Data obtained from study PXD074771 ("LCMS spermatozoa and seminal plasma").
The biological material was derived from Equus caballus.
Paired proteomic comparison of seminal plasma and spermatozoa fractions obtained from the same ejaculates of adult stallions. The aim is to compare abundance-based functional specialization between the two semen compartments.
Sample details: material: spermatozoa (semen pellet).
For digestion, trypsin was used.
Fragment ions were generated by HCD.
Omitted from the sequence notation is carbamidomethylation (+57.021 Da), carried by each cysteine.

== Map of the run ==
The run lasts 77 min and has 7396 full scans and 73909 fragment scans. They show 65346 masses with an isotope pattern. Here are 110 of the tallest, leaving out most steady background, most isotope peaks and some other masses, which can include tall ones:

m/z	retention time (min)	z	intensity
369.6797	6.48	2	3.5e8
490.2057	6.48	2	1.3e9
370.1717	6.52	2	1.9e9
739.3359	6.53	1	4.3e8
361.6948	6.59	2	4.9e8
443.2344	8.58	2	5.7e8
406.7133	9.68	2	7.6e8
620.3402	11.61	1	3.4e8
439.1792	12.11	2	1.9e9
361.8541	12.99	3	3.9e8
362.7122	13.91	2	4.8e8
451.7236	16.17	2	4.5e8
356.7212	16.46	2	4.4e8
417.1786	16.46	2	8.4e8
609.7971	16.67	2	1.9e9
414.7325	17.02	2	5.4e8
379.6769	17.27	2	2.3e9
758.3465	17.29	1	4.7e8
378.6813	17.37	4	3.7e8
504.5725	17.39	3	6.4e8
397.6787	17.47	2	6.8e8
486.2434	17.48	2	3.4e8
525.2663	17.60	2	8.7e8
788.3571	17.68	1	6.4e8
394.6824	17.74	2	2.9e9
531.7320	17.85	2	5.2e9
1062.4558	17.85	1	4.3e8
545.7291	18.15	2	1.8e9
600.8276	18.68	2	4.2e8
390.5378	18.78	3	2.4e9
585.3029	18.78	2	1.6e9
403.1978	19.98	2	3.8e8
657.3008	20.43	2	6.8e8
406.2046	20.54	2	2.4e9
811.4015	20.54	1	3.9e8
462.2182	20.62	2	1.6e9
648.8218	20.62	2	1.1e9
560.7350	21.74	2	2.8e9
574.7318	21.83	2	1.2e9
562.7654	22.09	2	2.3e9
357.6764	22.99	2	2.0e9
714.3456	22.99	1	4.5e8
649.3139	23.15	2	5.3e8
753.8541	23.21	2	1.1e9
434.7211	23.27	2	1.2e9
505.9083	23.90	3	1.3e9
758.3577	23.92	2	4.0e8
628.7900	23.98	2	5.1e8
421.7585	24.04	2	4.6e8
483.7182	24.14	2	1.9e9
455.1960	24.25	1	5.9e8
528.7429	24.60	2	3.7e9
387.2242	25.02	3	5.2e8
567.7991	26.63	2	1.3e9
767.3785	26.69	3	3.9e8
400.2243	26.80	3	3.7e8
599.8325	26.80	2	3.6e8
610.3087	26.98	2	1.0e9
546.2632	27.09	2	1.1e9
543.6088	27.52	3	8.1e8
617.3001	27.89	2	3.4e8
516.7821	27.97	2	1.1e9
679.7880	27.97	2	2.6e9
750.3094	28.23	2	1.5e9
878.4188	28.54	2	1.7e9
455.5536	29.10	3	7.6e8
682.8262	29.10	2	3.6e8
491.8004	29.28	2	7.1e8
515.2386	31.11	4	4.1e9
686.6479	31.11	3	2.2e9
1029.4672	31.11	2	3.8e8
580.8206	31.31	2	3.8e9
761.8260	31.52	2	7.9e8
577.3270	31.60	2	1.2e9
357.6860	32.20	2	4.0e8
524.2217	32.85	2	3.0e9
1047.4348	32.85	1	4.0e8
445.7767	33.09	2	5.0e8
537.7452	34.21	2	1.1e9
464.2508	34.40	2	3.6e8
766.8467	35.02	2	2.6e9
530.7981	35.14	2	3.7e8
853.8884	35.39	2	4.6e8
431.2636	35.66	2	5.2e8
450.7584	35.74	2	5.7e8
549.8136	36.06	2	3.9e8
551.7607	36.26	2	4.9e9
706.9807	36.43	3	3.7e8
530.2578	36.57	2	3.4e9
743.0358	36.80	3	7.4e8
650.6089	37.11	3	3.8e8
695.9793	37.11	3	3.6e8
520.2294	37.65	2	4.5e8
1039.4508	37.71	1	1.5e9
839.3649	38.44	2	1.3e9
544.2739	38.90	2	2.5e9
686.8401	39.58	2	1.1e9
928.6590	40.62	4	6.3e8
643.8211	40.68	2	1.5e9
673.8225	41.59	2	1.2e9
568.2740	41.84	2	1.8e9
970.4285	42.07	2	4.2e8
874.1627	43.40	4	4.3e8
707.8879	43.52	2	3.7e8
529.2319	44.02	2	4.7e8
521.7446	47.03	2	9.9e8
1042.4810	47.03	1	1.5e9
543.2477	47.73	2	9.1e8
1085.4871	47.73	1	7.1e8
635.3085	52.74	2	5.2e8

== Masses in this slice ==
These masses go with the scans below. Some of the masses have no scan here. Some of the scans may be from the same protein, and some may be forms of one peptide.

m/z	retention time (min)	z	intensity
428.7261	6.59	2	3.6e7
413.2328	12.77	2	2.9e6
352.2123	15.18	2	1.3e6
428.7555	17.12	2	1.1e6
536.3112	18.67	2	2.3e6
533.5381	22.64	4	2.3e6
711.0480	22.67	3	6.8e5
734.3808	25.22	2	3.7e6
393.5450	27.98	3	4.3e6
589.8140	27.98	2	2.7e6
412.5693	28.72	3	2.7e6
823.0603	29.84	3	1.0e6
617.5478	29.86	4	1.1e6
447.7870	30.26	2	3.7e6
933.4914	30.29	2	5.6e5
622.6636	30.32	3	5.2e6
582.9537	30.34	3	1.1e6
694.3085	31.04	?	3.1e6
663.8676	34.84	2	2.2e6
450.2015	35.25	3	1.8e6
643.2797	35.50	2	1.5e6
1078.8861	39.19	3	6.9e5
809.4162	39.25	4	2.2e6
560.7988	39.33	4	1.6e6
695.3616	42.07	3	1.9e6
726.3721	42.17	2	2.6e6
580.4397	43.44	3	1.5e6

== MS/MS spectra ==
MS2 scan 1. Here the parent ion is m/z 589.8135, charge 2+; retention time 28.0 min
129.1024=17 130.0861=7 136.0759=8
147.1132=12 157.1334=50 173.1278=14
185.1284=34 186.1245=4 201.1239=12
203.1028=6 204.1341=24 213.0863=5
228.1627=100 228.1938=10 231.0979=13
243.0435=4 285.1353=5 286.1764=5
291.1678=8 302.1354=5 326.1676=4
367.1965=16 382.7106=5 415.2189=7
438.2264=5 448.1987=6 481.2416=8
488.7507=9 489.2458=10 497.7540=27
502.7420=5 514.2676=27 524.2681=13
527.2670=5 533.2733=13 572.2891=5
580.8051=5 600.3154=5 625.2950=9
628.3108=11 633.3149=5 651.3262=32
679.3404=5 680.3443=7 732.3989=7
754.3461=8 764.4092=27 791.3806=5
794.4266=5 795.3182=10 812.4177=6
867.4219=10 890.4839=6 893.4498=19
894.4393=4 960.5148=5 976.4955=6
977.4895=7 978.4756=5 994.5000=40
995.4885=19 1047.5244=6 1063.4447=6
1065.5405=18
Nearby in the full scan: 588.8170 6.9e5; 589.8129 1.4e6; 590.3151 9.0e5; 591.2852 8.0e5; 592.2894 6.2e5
Assignment: LATEIHFYGK (99%)
Source protein: Sugar phosphate phosphatase (ARMT1, F6UY34)
Ions assigned: y1-18 = 129.1024, y1-17 = 130.0861, Y immonium = 136.0759, y1 = 147.1132, a2 = 157.1334, b2 = 185.1284, y2-18 = 186.1245, internal TE-28 = 203.1028, y2 = 204.1341, internal TE-18 = 213.0863, internal TE = 231.0979, internal HF = 285.1353, b3 = 286.1764, internal ATE = 302.1354, y5^2 = 326.1676, y3 = 367.1965, y6^2 = 382.7106, b4 = 415.2189, y7-18^2 = 438.2264, internal HFY = 448.1987, internal TEIH = 481.2416, y8-18^2 = 488.7507, y8-17^2 = 489.2458, y8^2 = 497.7540, y4 = 514.2676, y9-18^2 = 524.2681, y9^2 = 533.2733, parent-18^2 = 580.8051, y5 = 651.3262, y6 = 764.4092, b7-18 = 794.4266, y7 = 893.4498, y8-18 = 976.4955, y8 = 994.5000, y9-18 = 1047.5244, y9 = 1065.5405

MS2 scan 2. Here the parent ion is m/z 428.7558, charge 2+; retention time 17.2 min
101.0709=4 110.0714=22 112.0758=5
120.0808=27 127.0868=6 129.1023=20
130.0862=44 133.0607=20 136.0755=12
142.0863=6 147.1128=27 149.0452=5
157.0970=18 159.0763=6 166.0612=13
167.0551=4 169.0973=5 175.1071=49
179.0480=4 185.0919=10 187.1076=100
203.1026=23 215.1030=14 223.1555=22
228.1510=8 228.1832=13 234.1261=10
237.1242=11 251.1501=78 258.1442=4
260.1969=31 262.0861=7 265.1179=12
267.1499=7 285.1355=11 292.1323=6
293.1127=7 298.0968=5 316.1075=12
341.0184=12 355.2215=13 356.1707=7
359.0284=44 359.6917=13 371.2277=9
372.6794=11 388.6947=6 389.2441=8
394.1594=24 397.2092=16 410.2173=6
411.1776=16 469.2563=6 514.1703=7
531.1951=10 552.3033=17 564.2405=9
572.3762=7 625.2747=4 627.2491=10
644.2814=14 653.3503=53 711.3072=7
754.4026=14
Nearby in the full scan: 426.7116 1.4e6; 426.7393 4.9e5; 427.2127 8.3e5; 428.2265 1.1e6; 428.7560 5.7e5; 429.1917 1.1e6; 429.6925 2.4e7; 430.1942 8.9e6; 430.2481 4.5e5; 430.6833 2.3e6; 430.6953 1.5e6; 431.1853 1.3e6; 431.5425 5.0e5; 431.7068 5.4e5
Assignment: FHALIQK (95%)
Source protein: Ubiquitin carboxyl-terminal hydrolase MINDY (MINDY3, F7DRK3)
Ions assigned: Q immonium = 101.0709, H immonium = 110.0714, F immonium = 120.0808, y1-18 = 129.1023, y1-17 = 130.0862, y1 = 147.1128, y2-17 = 258.1442, b2 = 285.1355, y6^2 = 355.2215, b3 = 356.1707, y3-17 = 371.2277, b4 = 469.2563, y5 = 572.3762

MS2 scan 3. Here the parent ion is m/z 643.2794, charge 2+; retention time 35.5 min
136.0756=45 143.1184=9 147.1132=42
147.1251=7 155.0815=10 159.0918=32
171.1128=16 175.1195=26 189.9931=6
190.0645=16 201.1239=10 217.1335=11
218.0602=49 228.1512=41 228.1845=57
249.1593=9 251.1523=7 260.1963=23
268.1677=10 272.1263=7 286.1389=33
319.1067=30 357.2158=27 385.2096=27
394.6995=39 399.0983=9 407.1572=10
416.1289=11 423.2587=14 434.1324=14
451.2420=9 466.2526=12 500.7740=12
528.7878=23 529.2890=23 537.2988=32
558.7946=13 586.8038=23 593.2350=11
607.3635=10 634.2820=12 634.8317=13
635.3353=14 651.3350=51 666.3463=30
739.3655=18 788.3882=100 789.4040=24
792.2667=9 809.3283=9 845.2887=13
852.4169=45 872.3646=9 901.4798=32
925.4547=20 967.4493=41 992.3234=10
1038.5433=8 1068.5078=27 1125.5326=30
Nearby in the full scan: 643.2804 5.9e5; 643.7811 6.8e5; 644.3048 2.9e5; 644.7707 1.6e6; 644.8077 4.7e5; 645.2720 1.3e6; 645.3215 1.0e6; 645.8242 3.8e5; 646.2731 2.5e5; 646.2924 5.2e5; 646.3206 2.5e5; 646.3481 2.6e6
Assignment: CGTDWENYIK (99%)
Source protein: Sugar phosphate phosphatase (ARMT1, F6UY34)
Ions assigned: Y immonium = 136.0756, y1 = 147.1132, W immonium = 159.0918, a2 = 190.0645, b2 = 218.0602, y2 = 260.1963, b3 = 319.1067, internal ENY = 407.1572, b4-18 = 416.1289, y3 = 423.2587, b4 = 434.1324, y4 = 537.2988, internal WENY = 593.2350, parent-18^2 = 634.2820, y5 = 666.3463, b7-18 = 845.2887, y6 = 852.4169, y7 = 967.4493, y8 = 1068.5078, y9 = 1125.5326

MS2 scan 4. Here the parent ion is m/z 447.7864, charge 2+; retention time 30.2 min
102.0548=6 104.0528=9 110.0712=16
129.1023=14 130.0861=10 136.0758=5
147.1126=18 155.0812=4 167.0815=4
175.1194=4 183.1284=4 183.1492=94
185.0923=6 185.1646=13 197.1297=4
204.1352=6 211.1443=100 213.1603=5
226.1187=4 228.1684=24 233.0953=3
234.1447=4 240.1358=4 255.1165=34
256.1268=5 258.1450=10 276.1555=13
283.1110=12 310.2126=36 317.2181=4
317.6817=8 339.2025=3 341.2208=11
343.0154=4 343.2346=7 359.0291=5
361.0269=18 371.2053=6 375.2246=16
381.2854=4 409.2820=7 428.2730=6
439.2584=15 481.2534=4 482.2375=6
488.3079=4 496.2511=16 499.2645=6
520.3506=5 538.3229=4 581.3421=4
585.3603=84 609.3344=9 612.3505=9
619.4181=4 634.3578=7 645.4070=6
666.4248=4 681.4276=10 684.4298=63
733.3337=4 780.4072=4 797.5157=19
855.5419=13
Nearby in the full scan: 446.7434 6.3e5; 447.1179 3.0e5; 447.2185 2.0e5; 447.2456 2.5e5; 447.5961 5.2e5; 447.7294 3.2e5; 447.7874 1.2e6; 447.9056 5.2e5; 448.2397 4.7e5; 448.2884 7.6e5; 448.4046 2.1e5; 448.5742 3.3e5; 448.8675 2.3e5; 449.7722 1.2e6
Assignment: PIVPLVEK (99%)
Source protein: Sugar phosphate phosphatase (ARMT1, F6UY34)
Ions assigned: E immonium = 102.0548, y1-18 = 129.1023, y1-17 = 130.0861, y1 = 147.1126, a2 = 183.1492, internal IV-28 = 185.1646, internal VP = 197.1297, b2 = 211.1443, internal IV = 213.1603, y2-18 = 258.1450, y2 = 276.1555, b3 = 310.2126, y3 = 375.2246, internal VPLV = 409.2820, internal PLVE = 439.2584, y4 = 488.3079, b5 = 520.3506, y5 = 585.3603, b6 = 619.4181, y6-18 = 666.4248, y6 = 684.4298, y7 = 797.5157

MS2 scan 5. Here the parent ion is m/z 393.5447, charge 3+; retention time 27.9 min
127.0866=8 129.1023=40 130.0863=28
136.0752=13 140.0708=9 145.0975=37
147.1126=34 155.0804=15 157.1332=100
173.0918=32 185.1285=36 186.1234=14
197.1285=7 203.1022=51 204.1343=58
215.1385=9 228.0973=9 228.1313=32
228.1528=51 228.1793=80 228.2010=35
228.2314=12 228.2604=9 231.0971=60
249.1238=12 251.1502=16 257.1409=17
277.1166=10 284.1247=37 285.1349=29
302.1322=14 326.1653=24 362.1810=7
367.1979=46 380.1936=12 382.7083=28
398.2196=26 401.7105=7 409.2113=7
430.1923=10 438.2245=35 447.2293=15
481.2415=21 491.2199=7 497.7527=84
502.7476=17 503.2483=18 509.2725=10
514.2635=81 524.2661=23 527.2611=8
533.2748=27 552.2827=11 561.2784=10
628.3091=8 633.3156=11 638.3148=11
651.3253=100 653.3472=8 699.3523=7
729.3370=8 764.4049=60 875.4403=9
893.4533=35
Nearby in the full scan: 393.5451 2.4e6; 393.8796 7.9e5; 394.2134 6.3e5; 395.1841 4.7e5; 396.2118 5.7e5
Same neutral mass as scan 1, at another charge and at about the same time. The peaks in common include scan 1's y4, y5, y5^2, y6, y6^2, y7, y8^2 and y9^2.
Assignment: LATEIHFYGK (99%)
Source protein: Sugar phosphate phosphatase (ARMT1, F6UY34)
Ions assigned: y1-18 = 129.1023, y1-17 = 130.0863, Y immonium = 136.0752, internal AT-28 = 145.0975, y1 = 147.1126, internal AT-18 = 155.0804, a2 = 157.1332, internal AT = 173.0918, b2 = 185.1285, y2-18 = 186.1234, internal TE-28 = 203.1022, y2 = 204.1343, internal TE = 231.0971, y4-17^2 = 249.1238, internal IH = 251.1502, internal HF-28 = 257.1409, internal ATE-18 = 284.1247, internal HF = 285.1349, internal ATE = 302.1322, y5^2 = 326.1653, internal EIH-18 = 362.1810, y3 = 367.1979, internal EIH = 380.1936, y6^2 = 382.7083, internal IHF = 398.2196, y7-18^2 = 438.2245, y7^2 = 447.2293, internal TEIH = 481.2415, y8^2 = 497.7527, y4 = 514.2635, y9-18^2 = 524.2661, internal EIHF = 527.2611, y9^2 = 533.2748, internal IHFY = 561.2784, y5 = 651.3253, y6 = 764.4049, y7-18 = 875.4403, y7 = 893.4533

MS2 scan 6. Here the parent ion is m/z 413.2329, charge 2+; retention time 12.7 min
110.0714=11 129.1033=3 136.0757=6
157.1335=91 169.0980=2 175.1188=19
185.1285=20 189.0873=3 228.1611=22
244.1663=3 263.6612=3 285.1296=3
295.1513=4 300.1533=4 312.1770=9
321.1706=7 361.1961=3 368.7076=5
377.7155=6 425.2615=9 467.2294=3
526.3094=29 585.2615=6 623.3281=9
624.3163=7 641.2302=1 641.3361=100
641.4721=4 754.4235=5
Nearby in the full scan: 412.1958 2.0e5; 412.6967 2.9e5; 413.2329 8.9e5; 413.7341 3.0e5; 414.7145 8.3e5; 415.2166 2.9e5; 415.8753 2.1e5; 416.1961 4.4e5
Assignment: AIDTLHR (99%)
Source protein: Sugar phosphate phosphatase (ARMT1, F6UY34)
Ions assigned: H immonium = 110.0714, a2 = 157.1335, y1 = 175.1188, b2 = 185.1285, y4^2 = 263.6612, y2-17 = 295.1513, b3 = 300.1533, y2 = 312.1770, y5^2 = 321.1706, y6-18^2 = 368.7076, y6^2 = 377.7155, y3 = 425.2615, y4 = 526.3094, y5-18 = 623.3281, y5-17 = 624.3163, y5 = 641.3361, y6 = 754.4235

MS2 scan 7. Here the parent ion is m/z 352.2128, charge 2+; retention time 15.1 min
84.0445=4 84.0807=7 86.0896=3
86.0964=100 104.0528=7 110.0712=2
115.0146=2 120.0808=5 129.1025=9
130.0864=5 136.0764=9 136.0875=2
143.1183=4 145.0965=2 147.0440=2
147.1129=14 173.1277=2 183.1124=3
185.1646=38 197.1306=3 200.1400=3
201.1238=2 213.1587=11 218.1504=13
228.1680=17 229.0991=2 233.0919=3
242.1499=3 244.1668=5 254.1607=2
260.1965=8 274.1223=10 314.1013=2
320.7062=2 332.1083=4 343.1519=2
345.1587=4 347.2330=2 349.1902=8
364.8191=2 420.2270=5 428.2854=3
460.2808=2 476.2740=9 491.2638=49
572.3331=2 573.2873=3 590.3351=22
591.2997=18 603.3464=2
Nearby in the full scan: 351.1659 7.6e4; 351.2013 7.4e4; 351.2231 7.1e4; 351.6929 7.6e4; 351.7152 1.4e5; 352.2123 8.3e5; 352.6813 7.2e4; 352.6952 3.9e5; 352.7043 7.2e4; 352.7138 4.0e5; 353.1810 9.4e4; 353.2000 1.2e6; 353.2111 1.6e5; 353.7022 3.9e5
Assignment: IVAAMAK (99%)
Source protein: Enoyl-CoA hydratase, mitochondrial (ECHS1, F6QV70)
Ions assigned: K-17 immonium = 84.0807, L/I immonium = 86.0964, M immonium = 104.0528, y1-18 = 129.1025, y1-17 = 130.0864, y1 = 147.1129, a2 = 185.1646, y2-18 = 200.1400, y2-17 = 201.1238, b2 = 213.1587, y2 = 218.1504, internal VAA = 242.1499, internal AAM = 274.1223, internal AAMA = 345.1587, y3 = 349.1902, y4 = 420.2270, y5 = 491.2638, y6 = 590.3351

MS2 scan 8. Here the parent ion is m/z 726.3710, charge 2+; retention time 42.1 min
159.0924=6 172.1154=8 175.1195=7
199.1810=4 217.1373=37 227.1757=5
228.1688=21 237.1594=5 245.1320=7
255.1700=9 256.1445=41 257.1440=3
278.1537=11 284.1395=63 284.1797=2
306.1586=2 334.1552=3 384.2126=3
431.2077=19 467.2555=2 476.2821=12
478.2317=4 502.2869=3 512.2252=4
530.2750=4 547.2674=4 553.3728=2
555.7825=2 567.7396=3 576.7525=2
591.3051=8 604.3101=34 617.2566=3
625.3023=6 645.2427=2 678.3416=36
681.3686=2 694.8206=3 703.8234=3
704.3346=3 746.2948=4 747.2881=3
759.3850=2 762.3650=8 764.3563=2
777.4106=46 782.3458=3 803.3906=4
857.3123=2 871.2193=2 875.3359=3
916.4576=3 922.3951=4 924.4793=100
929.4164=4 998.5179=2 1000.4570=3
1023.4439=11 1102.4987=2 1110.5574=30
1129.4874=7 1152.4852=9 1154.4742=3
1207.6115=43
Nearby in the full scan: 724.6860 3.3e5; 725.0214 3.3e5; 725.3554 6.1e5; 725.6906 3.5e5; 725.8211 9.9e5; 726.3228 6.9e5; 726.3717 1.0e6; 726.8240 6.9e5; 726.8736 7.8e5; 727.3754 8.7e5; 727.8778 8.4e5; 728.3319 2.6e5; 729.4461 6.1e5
Assignment: MIPWFVSDTTVR (99%)
Source protein: Sugar phosphate phosphatase (ARMT1, F6UY34)
Ions assigned: W immonium = 159.0924, y1 = 175.1195, a2 = 217.1373, b2 = 245.1320, internal PW-28 = 256.1445, internal PW = 284.1395, internal WF-28 = 306.1586, internal WF = 334.1552, internal PWF = 431.2077, y4 = 476.2821, internal PWFV = 530.2750, y9-17^2 = 547.2674, y9^2 = 555.7825, y5 = 591.3051, y10^2 = 604.3101, y6 = 678.3416, y7 = 777.4106, y8 = 924.4793, y9 = 1110.5574, y10 = 1207.6115

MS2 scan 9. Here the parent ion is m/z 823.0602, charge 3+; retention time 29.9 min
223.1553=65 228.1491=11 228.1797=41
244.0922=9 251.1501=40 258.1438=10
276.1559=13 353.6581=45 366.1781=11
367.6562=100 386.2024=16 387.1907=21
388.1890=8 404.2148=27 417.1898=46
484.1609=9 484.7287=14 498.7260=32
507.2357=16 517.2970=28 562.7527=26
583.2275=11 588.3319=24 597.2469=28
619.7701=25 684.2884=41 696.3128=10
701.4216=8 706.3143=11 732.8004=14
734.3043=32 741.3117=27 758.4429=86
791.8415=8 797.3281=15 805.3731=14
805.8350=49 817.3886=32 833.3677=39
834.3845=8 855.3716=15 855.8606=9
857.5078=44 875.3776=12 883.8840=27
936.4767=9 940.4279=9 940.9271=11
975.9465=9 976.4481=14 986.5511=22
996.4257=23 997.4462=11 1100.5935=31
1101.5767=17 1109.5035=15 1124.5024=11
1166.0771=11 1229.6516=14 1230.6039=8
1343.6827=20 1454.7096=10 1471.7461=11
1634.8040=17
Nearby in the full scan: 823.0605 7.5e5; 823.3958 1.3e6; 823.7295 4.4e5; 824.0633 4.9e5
Assignment: HIDCAHVYQNENEVGLAIQEK (99%)
Source protein: Aldo-keto reductase family 1 member B1 (AKR1B1, A0A3Q2HCD2)
Ions assigned: a2 = 223.1553, internal NE = 244.0922, b2 = 251.1501, y2-18 = 258.1438, y2 = 276.1559, b3 = 366.1781, b6^2 = 367.6562, y3-18 = 386.2024, y3-17 = 387.1907, y3 = 404.2148, b7^2 = 417.1898, internal DCAH = 484.1609, b8^2 = 498.7260, y4 = 517.2970, b9^2 = 562.7527, y5 = 588.3319, b5 = 597.2469, b10^2 = 619.7701, b11^2 = 684.2884, y6 = 701.4216, a6 = 706.3143, b12-17^2 = 732.8004, b6 = 734.3043, b12^2 = 741.3117, y7 = 758.4429, b13-17^2 = 797.3281, a7 = 805.3731, b13^2 = 805.8350, parent-17^3 = 817.3886, b7 = 833.3677, b14^2 = 855.3716, y8 = 857.5078, b15-17^2 = 875.3776, b15^2 = 883.8840, b16^2 = 940.4279, b16^2 iso1 = 940.9271, b17^2 = 975.9465, b17^2 iso1 = 976.4481, y9 = 986.5511, b8 = 996.4257, y10 = 1100.5935, b9 = 1124.5024, y11 = 1229.6516, y12 = 1343.6827, y13-17 = 1454.7096, y13 = 1471.7461, y14 = 1634.8040

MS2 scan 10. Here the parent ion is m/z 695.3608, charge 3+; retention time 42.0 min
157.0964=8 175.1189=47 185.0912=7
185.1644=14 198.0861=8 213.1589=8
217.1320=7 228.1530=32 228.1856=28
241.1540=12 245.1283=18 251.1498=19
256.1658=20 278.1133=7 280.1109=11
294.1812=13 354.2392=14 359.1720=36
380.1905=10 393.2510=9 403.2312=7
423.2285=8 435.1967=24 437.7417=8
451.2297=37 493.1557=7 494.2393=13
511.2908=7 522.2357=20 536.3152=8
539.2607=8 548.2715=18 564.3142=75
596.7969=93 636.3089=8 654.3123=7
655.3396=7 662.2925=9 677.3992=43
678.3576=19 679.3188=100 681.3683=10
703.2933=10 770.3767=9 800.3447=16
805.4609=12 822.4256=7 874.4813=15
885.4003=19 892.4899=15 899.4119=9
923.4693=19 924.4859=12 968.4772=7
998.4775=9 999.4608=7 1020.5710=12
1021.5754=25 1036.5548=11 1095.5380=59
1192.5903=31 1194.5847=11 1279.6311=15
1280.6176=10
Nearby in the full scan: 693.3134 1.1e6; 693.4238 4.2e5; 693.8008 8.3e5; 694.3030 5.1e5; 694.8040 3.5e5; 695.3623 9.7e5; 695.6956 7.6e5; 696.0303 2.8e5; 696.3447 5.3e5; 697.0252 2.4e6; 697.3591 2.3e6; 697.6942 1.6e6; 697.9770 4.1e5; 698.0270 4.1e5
Assignment: LHEAIIQSPPIDDFDVFK (99%)
Source protein: Sugar phosphate phosphatase (ARMT1, F6UY34)
Ions assigned: internal SP-28 = 157.0964, internal SP = 185.0912, b2 = 251.1498, y2 = 294.1812, b3 = 380.1905, y3 = 393.2510, b7^2 = 403.2312, b8-18^2 = 437.7417, b4 = 451.2297, internal DDFD = 493.1557, a5 = 536.3152, y9-18^2 = 539.2607, y9^2 = 548.2715, b5 = 564.3142, y10^2 = 596.7969, y5 = 655.3396, b6 = 677.3992, internal PIDDFD = 703.2933, y6 = 770.3767, b7 = 805.4609, b8-18 = 874.4813, y7 = 885.4003, b8 = 892.4899, y8 = 998.4775, y9 = 1095.5380, y10 = 1192.5903, y11 = 1279.6311

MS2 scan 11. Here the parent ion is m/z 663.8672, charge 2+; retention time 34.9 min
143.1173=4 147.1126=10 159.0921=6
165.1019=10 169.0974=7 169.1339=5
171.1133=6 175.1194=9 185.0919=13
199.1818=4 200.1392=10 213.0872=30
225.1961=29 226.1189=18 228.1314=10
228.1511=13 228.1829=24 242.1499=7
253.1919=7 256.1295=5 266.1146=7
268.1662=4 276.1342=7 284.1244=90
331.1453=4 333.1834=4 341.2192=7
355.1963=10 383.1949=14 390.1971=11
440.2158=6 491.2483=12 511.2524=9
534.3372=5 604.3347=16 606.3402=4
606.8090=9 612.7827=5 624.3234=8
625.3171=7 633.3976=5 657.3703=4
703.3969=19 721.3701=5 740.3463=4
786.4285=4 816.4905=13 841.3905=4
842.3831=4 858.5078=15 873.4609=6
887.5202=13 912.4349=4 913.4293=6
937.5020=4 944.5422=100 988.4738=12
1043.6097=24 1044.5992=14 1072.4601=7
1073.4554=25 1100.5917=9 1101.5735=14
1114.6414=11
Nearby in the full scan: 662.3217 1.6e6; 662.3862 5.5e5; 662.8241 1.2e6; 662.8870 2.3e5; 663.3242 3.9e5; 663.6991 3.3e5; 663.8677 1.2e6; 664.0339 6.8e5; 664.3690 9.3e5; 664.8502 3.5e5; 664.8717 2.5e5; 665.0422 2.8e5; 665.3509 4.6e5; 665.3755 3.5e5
Assignment: DPAVGAIVLTGGEK (99%)
Source protein: Enoyl-CoA hydratase, mitochondrial (ECHS1, F6QV70)
Ions assigned: internal AV-28 = 143.1173, y1 = 147.1126, internal PA = 169.0974, internal AV = 171.1133, a2 = 185.0919, b2 = 213.0872, internal GAI = 242.1499, a3 = 256.1295, b3-18 = 266.1146, internal PAV = 268.1662, b3 = 284.1244, y3 = 333.1834, internal VGAI = 341.2192, a4 = 355.1963, b4 = 383.1949, y4 = 390.1971, b5 = 440.2158, y5 = 491.2483, b6 = 511.2524, y6 = 604.3347, b7 = 624.3234, y7 = 703.3969, y8 = 816.4905, y9 = 887.5202, y10 = 944.5422, y11 = 1043.6097, y12 = 1114.6414

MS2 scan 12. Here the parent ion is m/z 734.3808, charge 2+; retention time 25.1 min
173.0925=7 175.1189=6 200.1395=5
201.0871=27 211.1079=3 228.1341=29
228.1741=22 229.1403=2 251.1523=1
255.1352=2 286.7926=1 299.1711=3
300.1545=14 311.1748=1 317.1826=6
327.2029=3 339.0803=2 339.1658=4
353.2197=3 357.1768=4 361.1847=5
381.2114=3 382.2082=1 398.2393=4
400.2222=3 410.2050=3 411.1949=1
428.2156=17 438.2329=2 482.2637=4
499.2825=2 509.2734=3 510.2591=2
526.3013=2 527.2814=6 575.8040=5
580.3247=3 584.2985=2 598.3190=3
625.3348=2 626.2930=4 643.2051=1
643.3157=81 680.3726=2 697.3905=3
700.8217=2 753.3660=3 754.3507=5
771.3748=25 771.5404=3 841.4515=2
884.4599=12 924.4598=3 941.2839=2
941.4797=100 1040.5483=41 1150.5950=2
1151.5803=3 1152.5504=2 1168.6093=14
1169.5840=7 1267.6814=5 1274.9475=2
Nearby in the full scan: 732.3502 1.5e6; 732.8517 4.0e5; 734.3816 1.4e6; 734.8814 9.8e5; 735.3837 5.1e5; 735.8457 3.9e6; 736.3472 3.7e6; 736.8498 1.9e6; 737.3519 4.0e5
Assignment: AEVQVGLQPGQGER (99%)
Source protein: Sugar phosphate phosphatase (ARMT1, F6UY34)
Ions assigned: a2 = 173.0925, y1 = 175.1189, internal VQ-28 = 200.1395, b2 = 201.0871, internal VQ = 228.1341, internal VQ iso1 = 229.1403, internal GLQ = 299.1711, b3 = 300.1545, internal VQV = 327.2029, internal EVQ-18 = 339.1658, internal EVQ = 357.1768, y3 = 361.1847, internal QVGL = 398.2393, a4 = 400.2222, b4-18 = 410.2050, b4 = 428.2156, b5-18 = 509.2734, b5-17 = 510.2591, b5 = 527.2814, y11-18^2 = 575.8040, b6 = 584.2985, y12-18^2 = 625.3348, y6-17 = 626.2930, y6 = 643.3157, b7 = 697.3905, y7-18 = 753.3660, y7-17 = 754.3507, y7 = 771.3748, y8 = 884.4599, y9-17 = 924.4598, y9 = 941.4797, y10 = 1040.5483, y11-18 = 1150.5950, y11-17 = 1151.5803, y11 = 1168.6093, y12 = 1267.6814

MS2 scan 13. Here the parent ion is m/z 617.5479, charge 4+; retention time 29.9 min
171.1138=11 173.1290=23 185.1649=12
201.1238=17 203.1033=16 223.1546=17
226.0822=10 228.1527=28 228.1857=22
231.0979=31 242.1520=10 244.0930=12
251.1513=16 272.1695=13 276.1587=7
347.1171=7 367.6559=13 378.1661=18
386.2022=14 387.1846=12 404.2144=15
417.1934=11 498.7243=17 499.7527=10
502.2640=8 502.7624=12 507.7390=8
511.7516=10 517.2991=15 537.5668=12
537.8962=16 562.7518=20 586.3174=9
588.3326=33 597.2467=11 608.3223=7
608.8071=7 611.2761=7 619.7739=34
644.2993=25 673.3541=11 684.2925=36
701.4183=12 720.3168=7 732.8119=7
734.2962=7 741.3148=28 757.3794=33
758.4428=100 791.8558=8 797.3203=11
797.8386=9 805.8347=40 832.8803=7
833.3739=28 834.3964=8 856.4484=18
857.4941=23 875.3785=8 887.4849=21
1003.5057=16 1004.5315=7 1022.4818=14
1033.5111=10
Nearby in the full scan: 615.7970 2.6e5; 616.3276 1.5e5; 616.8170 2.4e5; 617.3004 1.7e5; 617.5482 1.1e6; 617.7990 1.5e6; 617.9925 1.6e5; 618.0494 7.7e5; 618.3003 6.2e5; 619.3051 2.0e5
The same neutral mass as scan 9, at another charge and at about the same time. The peaks in common include that scan's b12^2, b13^2, y2, y3, y4, y5, y6 and y7.
Assignment: HIDCAHVYQNENEVGLAIQEK (99%)
Source protein: Aldo-keto reductase family 1 member B1 (AKR1B1, A0A3Q2HCD2)
Ions assigned: internal GL = 171.1138, a2 = 223.1546, internal NE-18 = 226.0822, internal IQ = 242.1520, internal NE = 244.0930, b2 = 251.1513, y2 = 276.1587, b6^2 = 367.6559, y3-18 = 386.2022, y3-17 = 387.1846, y3 = 404.2144, b7^2 = 417.1934, b8^2 = 498.7243, y4 = 517.2991, b13^3 = 537.5668, b13^3 iso1 = 537.8962, b9^2 = 562.7518, y5 = 588.3326, b5 = 597.2467, b10^2 = 619.7739, b11^2 = 684.2925, y6 = 701.4183, b12-17^2 = 732.8119, b6 = 734.2962, b12^2 = 741.3148, y7 = 758.4428, b13-17^2 = 797.3203, b13^2 = 805.8347, b7 = 833.3739, b15-17^2 = 875.3785

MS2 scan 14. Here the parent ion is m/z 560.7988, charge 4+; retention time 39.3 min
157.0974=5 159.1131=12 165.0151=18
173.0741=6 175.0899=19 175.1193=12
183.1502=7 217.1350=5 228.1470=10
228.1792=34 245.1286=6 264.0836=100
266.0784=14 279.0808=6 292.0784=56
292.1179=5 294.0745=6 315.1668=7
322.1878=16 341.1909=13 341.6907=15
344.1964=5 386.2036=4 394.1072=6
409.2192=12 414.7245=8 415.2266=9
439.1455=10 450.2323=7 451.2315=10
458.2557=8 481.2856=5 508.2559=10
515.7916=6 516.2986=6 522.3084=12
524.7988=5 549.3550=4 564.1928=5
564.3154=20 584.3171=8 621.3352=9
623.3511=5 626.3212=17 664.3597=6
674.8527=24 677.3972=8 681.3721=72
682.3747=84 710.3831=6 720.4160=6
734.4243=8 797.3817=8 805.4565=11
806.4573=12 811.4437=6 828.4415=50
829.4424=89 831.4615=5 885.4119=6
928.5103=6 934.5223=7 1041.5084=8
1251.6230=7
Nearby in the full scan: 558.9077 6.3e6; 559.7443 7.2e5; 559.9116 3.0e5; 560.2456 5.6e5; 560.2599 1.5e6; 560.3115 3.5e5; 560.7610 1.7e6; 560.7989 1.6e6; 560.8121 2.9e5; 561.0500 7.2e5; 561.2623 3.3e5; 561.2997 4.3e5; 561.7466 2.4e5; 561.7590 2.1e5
Assignment: unidentified

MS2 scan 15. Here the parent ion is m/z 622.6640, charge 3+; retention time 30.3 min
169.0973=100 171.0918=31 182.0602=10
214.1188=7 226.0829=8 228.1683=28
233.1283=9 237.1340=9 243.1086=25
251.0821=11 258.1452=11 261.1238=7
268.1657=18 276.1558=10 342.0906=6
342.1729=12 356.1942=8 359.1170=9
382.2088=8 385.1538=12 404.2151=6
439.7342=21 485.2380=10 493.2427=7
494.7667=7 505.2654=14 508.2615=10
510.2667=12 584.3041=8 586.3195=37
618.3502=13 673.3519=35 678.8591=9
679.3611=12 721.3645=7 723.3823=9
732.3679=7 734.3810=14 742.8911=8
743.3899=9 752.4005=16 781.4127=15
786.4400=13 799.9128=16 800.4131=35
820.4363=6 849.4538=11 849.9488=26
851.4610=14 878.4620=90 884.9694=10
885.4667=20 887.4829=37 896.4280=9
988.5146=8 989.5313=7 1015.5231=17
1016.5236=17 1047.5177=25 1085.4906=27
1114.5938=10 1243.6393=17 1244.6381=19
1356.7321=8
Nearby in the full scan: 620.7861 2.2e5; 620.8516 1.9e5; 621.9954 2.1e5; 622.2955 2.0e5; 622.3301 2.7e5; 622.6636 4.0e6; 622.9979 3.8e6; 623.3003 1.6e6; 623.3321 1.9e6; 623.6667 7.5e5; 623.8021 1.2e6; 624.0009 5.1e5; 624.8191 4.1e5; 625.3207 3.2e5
Assignment: PAVNQIEVHPYLTQEK (99%)
Source protein: Aldo-keto reductase family 1 member B1 (AKR1B1, A0A3Q2HCD2)
Ions assigned: b2 = 169.0973, internal VN = 214.1188, internal PY-28 = 233.1283, internal VH = 237.1340, internal NQ = 243.1086, y2-18 = 258.1452, internal PY = 261.1238, b3 = 268.1657, y2 = 276.1558, internal NQI = 356.1942, b4 = 382.2088, y3 = 404.2151, y7^2 = 439.7342, internal NQIE = 485.2380, b5-17 = 493.2427, b9^2 = 494.7667, y4 = 505.2654, y8^2 = 508.2615, b5 = 510.2667, y5 = 618.3502, y11^2 = 678.8591, y11^2 iso1 = 679.3611, b13-17^2 = 723.3823, b7-18 = 734.3810, y12^2 = 742.8911, y12^2 iso1 = 743.3899, b7 = 752.4005, y6 = 781.4127, y13^2 = 799.9128, y14^2 = 849.4538, b8 = 851.4610, y7 = 878.4620, y15^2 = 884.9694, y15^2 iso1 = 885.4667, b9 = 988.5146, y8 = 1015.5231, y8 iso1 = 1016.5236, y9 = 1114.5938, y10 = 1243.6393, y10 iso1 = 1244.6381, y11 = 1356.7321

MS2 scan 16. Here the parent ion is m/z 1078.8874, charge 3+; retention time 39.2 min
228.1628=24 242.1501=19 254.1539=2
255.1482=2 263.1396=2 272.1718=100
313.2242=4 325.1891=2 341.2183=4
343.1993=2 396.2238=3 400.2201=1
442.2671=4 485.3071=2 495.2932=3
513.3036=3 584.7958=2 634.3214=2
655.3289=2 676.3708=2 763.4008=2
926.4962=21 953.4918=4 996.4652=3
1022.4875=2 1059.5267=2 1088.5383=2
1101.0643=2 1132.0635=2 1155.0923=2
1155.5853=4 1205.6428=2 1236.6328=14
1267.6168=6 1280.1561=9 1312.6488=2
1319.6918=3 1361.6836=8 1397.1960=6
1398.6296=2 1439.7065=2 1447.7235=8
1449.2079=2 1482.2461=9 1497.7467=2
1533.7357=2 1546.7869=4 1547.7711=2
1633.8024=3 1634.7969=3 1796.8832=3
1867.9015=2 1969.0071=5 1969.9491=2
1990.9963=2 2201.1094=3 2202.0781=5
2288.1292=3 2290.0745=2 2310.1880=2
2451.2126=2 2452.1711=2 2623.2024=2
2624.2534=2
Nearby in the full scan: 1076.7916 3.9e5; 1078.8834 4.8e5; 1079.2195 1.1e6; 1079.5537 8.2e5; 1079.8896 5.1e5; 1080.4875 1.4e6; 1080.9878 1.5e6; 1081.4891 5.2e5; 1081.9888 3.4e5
Assignment: GIAVTAYSPLGSPDRPWAKPEDPSLLEDPR (90%)
Source protein: Aldo-keto reductase family 1 member B1 (AKR1B1, A0A3Q2HCD2)
Ions assigned: b3 = 242.1501, y2-17 = 255.1482, y2 = 272.1718, a4 = 313.2242, b4 = 341.2183, internal AVTA = 343.1993, b5 = 442.2671, a6 = 485.3071, b6-18 = 495.2932, b6 = 513.3036, y11^2 = 634.3214, internal PSLLED = 655.3289, b7 = 676.3708, b8 = 763.4008, y8 = 926.4962, y16^2 = 953.4918, y18^2 = 1059.5267, b22^2 = 1155.0923, b22^2 iso1 = 1155.5853, y22^2 = 1236.6328, y11 = 1267.6168, y23^2 = 1280.1561, y24^2 = 1361.6836, y25^2 = 1397.1960, y26^2 = 1447.7235, b28^2 = 1482.2461

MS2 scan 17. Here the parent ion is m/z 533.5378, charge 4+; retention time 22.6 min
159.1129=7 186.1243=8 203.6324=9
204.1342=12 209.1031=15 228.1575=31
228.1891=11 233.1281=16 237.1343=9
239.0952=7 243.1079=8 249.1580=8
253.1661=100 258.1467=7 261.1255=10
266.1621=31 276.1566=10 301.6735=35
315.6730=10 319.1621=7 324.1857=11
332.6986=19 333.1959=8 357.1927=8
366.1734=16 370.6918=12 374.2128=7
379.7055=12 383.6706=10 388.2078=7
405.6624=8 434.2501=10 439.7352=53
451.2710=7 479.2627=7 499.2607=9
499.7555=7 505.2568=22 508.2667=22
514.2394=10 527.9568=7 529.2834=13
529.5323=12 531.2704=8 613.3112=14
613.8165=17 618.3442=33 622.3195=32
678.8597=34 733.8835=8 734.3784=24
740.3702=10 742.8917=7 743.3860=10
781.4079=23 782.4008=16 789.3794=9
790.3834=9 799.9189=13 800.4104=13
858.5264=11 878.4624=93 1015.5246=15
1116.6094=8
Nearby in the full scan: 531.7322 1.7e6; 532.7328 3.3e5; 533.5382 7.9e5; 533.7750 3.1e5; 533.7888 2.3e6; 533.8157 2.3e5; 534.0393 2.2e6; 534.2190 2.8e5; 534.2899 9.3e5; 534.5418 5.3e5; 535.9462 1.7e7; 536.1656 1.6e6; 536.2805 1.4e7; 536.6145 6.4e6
Against scan 15, this peptide measures about 265.15 Da heavier. Recurring here: that scan's y6, y7, y7^2, y8, y8^2, y11^2, y12^2 and y13^2. Moved by the same mass: scan 15's b2 to 434.2501 (b4 here), b8 to 1116.6094 (b10 here).
Assignment: HKPAVNQIEVHPYLTQEK (99%)
Source protein: Aldo-keto reductase family 1 member B1 (AKR1B1, A0A3Q2HCD2)
Ions assigned: internal PY-28 = 233.1281, internal VH = 237.1343, internal NQ = 243.1079, y2-18 = 258.1467, internal PY = 261.1255, b2 = 266.1621, y2 = 276.1566, b6-17^2 = 315.6730, b6^2 = 324.1857, b7-17^2 = 379.7055, b7^2 = 388.2078, b4 = 434.2501, y7^2 = 439.7352, internal IEVH = 479.2627, y8-18^2 = 499.2607, y8-17^2 = 499.7555, y4 = 505.2568, y8^2 = 508.2667, parent-17^4 = 529.2834, parent-17^4 iso1 = 529.5323, y10-18^2 = 613.3112, y10-17^2 = 613.8165, y5 = 618.3442, y10^2 = 622.3195, y11^2 = 678.8597, y12-18^2 = 733.8835, y12-17^2 = 734.3784, y12^2 = 742.8917, y6 = 781.4079, y13^2 = 799.9189, y7 = 878.4624, y8 = 1015.5246, b10 = 1116.6094

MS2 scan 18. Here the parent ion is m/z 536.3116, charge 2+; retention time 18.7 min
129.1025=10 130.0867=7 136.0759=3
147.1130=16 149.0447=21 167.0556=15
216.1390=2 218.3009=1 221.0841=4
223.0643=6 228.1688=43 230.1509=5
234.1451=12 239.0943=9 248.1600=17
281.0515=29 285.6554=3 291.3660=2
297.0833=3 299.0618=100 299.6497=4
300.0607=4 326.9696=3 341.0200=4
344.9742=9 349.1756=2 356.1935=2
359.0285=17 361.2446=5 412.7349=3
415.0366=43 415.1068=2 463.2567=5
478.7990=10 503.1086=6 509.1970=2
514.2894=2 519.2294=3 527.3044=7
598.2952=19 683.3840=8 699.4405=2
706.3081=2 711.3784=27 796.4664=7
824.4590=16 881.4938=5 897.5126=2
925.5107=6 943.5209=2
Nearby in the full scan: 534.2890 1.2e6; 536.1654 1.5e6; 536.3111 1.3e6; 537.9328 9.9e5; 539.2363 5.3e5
Assignment: DRTPQILTK (98%)
Source protein: Sugar phosphate phosphatase (ARMT1, F6UY34)
Ions assigned: y1-18 = 129.1025, y1-17 = 130.0867, y1 = 147.1130, y2-18 = 230.1509, y2 = 248.1600, b5^2 = 299.6497, b6^2 = 356.1935, y3 = 361.2446, b7^2 = 412.7349, b8^2 = 463.2567, y8^2 = 478.7990, parent-18^2 = 527.3044, b5 = 598.2952, a6 = 683.3840, y6 = 699.4405, b6 = 711.3784, a7 = 796.4664, b7 = 824.4590, a8 = 897.5126, b8 = 925.5107

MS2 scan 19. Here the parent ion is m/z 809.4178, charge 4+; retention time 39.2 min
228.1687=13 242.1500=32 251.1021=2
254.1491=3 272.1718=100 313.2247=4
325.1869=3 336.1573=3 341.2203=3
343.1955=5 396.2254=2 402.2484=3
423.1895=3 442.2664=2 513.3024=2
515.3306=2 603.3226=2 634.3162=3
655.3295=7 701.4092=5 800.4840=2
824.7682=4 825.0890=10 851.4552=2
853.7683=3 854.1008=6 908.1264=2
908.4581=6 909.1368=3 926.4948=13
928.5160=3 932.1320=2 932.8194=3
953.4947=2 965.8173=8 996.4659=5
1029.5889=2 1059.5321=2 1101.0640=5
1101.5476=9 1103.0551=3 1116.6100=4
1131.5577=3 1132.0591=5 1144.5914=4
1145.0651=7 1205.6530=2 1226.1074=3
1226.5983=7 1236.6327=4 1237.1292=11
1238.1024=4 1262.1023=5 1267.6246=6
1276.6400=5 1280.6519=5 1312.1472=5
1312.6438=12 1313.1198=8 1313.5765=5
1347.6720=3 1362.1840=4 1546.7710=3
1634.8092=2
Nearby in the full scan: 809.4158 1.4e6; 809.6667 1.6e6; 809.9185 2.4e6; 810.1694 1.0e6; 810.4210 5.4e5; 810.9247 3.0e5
Same neutral mass as scan 16, in a different charge state and at about the same time. The peaks in common include scan 16's b6, y2, y8, y11, y11^2, y16^2, y18^2 and y22^2.
Assignment: GIAVTAYSPLGSPDRPWAKPEDPSLLEDPR (90%)
Source protein: Aldo-keto reductase family 1 member B1 (AKR1B1, A0A3Q2HCD2)
Ions assigned: b3 = 242.1500, internal YS = 251.1021, y2 = 272.1718, a4 = 313.2247, internal TAY = 336.1573, b4 = 341.2203, internal TAYS = 423.1895, b5 = 442.2664, b6 = 513.3024, y11^2 = 634.3162, internal PSLLED = 655.3295, y22^3 = 824.7682, y23^3 = 853.7683, y23^3 iso1 = 854.1008, y24^3 = 908.1264, y24^3 iso1 = 908.4581, y8 = 926.4948, y16^2 = 953.4947, y18^2 = 1059.5321, y19^2 = 1103.0551, y20^2 = 1131.5577, y20^2 iso1 = 1132.0591, y22^2 = 1236.6327, y22^2 iso1 = 1237.1292, b24-18^2 = 1238.1024, y11 = 1267.6246, y14-18 = 1634.8092
Probably mixed in: TGLACSTQVWILNR, charge 2, m/z 809.92; its peaks: b4 = 343.1955, y3 = 402.2484, y4 = 515.3306, y5 = 701.4092, y6 = 800.4840, y8 = 1029.5889

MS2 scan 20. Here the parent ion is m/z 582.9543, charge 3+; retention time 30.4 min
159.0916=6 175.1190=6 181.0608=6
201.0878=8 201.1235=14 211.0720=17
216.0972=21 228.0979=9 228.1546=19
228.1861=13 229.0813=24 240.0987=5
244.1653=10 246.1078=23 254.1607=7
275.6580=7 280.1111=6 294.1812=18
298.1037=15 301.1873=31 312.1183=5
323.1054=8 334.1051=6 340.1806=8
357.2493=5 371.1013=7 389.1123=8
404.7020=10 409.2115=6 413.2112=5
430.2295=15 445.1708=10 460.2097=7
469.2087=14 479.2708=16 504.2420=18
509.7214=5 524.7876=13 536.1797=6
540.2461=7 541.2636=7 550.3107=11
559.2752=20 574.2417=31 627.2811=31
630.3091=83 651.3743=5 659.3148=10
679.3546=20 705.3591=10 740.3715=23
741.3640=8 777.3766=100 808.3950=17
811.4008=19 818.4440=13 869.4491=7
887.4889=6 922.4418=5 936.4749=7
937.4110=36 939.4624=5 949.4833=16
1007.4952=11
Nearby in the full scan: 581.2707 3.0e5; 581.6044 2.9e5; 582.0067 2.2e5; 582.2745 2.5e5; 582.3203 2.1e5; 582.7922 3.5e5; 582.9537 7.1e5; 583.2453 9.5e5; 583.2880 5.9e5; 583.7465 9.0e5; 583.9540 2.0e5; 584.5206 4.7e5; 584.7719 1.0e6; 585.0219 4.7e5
Assignment: RPPQAEEQALSMDFK (99%)
Source protein: Transmembrane ascorbate-dependent reductase CYB561 (CYB561, A0A9L0R0A9)
Ions assigned: b2 = 254.1607, b5^2 = 275.6580, y2 = 294.1812, internal SMD = 334.1051, b6^2 = 340.1806, b7^2 = 404.7020, y3 = 409.2115, b8-17^2 = 460.2097, b4 = 479.2708, b9^2 = 504.2420, y4 = 540.2461, b5 = 550.3107, y5 = 627.2811, b6 = 679.3546, y6 = 740.3715, b7 = 808.3950, y7 = 811.4008, y8-17 = 922.4418, y8 = 939.4624, b9 = 1007.4952

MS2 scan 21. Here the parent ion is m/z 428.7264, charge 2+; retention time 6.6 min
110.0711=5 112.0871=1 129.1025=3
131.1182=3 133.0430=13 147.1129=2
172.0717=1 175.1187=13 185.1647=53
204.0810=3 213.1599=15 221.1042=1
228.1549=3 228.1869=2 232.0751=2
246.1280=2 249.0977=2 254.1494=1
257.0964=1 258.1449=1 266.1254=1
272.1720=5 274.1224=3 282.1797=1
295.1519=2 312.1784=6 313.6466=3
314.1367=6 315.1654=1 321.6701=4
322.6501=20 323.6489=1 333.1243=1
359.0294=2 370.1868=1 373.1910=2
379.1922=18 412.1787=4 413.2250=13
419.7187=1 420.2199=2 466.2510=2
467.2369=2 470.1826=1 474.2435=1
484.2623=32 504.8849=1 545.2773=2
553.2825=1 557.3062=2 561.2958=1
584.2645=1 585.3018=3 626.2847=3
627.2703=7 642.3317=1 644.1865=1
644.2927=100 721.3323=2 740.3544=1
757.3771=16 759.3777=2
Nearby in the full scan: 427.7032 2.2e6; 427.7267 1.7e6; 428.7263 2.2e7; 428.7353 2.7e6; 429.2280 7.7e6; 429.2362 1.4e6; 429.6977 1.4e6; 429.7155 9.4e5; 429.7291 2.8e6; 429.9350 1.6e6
Assignment: IVCTAHR (60%) or IVTCAHR (15%)
Ions assigned, taking the likeliest candidate: H immonium = 110.0711, R-17 immonium = 112.0871, C(cam) immonium = 133.0430, y1 = 175.1187, a2 = 185.1647, b2 = 213.1599, y2-17 = 295.1519, y2 = 312.1784, y5-18^2 = 313.6466, y5-17^2 = 314.1367, y5^2 = 322.6501, internal CTA = 333.1243, b3 = 373.1910, parent-18^2 = 419.7187, y4-18 = 466.2510, y4-17 = 467.2369, internal CTAH = 470.1826, b4 = 474.2435, y4 = 484.2623, b5 = 545.2773, y5-18 = 626.2847, y5-17 = 627.2703, y5 = 644.2927

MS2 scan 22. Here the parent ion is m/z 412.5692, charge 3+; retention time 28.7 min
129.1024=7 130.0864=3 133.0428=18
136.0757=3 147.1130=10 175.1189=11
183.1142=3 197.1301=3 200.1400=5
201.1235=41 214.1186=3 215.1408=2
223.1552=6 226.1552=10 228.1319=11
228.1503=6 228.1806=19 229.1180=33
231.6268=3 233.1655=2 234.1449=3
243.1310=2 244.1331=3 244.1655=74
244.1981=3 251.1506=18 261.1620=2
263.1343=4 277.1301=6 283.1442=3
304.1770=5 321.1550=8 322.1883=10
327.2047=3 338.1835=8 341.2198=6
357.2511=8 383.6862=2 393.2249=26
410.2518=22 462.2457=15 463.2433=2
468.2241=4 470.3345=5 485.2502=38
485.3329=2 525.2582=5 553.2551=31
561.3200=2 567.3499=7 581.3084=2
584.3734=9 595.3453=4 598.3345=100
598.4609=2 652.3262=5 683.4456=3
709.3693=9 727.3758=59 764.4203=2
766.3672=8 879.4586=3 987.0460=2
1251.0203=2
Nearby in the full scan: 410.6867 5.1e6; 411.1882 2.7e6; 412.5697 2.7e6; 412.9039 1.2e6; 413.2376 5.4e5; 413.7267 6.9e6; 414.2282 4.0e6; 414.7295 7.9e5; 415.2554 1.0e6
Assignment: HLAACVNLIPK (99%)
Source protein: Protein CutA (A0A9L0RZQ3)
Ions assigned: y1-18 = 129.1024, y1-17 = 130.0864, C(cam) immonium = 133.0428, y1 = 147.1130, a2 = 223.1552, y2-18 = 226.1552, y2 = 244.1655, b2 = 251.1506, b5^2 = 277.1301, b3-18 = 304.1770, b3 = 322.1883, internal VNL = 327.2047, internal NLI = 341.2198, y3 = 357.2511, b7^2 = 383.6862, b4 = 393.2249, y4 = 470.3345, a5 = 525.2582, b5 = 553.2551, y5-17 = 567.3499, y5 = 584.3734, b6 = 652.3262, y6 = 683.4456, b7 = 766.3672, b8 = 879.4586

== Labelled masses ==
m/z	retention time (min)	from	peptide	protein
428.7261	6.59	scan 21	IVCTAHR (uncertain)	-
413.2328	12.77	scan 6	AIDTLHR	ARMT1
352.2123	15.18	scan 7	IVAAMAK	ECHS1
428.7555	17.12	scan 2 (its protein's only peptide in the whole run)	FHALIQK	MINDY3 (rests on one peptide)
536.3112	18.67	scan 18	DRTPQILTK	ARMT1
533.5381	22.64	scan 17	HKPAVNQIEVHPYLTQEK	AKR1B1
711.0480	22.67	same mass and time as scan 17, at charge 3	HKPAVNQIEVHPYLTQEK	AKR1B1
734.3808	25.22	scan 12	AEVQVGLQPGQGER	ARMT1
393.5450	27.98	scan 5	LATEIHFYGK	ARMT1
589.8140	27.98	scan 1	LATEIHFYGK	ARMT1
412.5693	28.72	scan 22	HLAACVNLIPK	Protein CutA (A0A9L0RZQ3)
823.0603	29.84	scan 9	HIDCAHVYQNENEVGLAIQEK	AKR1B1
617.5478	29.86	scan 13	HIDCAHVYQNENEVGLAIQEK	AKR1B1
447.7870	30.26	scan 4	PIVPLVEK	ARMT1
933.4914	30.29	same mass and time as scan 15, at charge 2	PAVNQIEVHPYLTQEK	AKR1B1
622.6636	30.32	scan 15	PAVNQIEVHPYLTQEK	AKR1B1
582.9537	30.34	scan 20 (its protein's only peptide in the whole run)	RPPQAEEQALSMDFK	CYB561 (rests on one peptide)
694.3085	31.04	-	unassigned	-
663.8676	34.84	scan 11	DPAVGAIVLTGGEK	ECHS1
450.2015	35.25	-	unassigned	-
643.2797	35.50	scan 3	CGTDWENYIK	ARMT1
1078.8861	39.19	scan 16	GIAVTAYSPLGSPDRPWAKPEDPSLLEDPR	AKR1B1
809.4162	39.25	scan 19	GIAVTAYSPLGSPDRPWAKPEDPSLLEDPR	AKR1B1
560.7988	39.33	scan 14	unassigned	-
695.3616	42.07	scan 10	LHEAIIQSPPIDDFDVFK	ARMT1
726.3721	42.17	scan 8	MIPWFVSDTTVR	ARMT1
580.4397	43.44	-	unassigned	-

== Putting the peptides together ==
- Scans 1, 3, 4, 5, 6, 8, 10, 12 and 18: 8 peptides of Sugar phosphate phosphatase (ARMT1, F6UY34). These scans cover residues 96-111, 147-154, 197-214, 347-368, 388-397 and 478-491 of its 514 residues.
- Scans 7 and 11: 2 peptides of Enoyl-CoA hydratase, mitochondrial (ECHS1, F6QV70). These scans cover residues 71-84 and 227-233 of its 282 residues.
- Scans 9, 13, 15, 16, 17 and 19: 4 peptides of Aldo-keto reductase family 1 member B1 (AKR1B1, A0A3Q2HCD2). These scans cover residues 75-95, 211-228 and 237-266 of its 336 residues.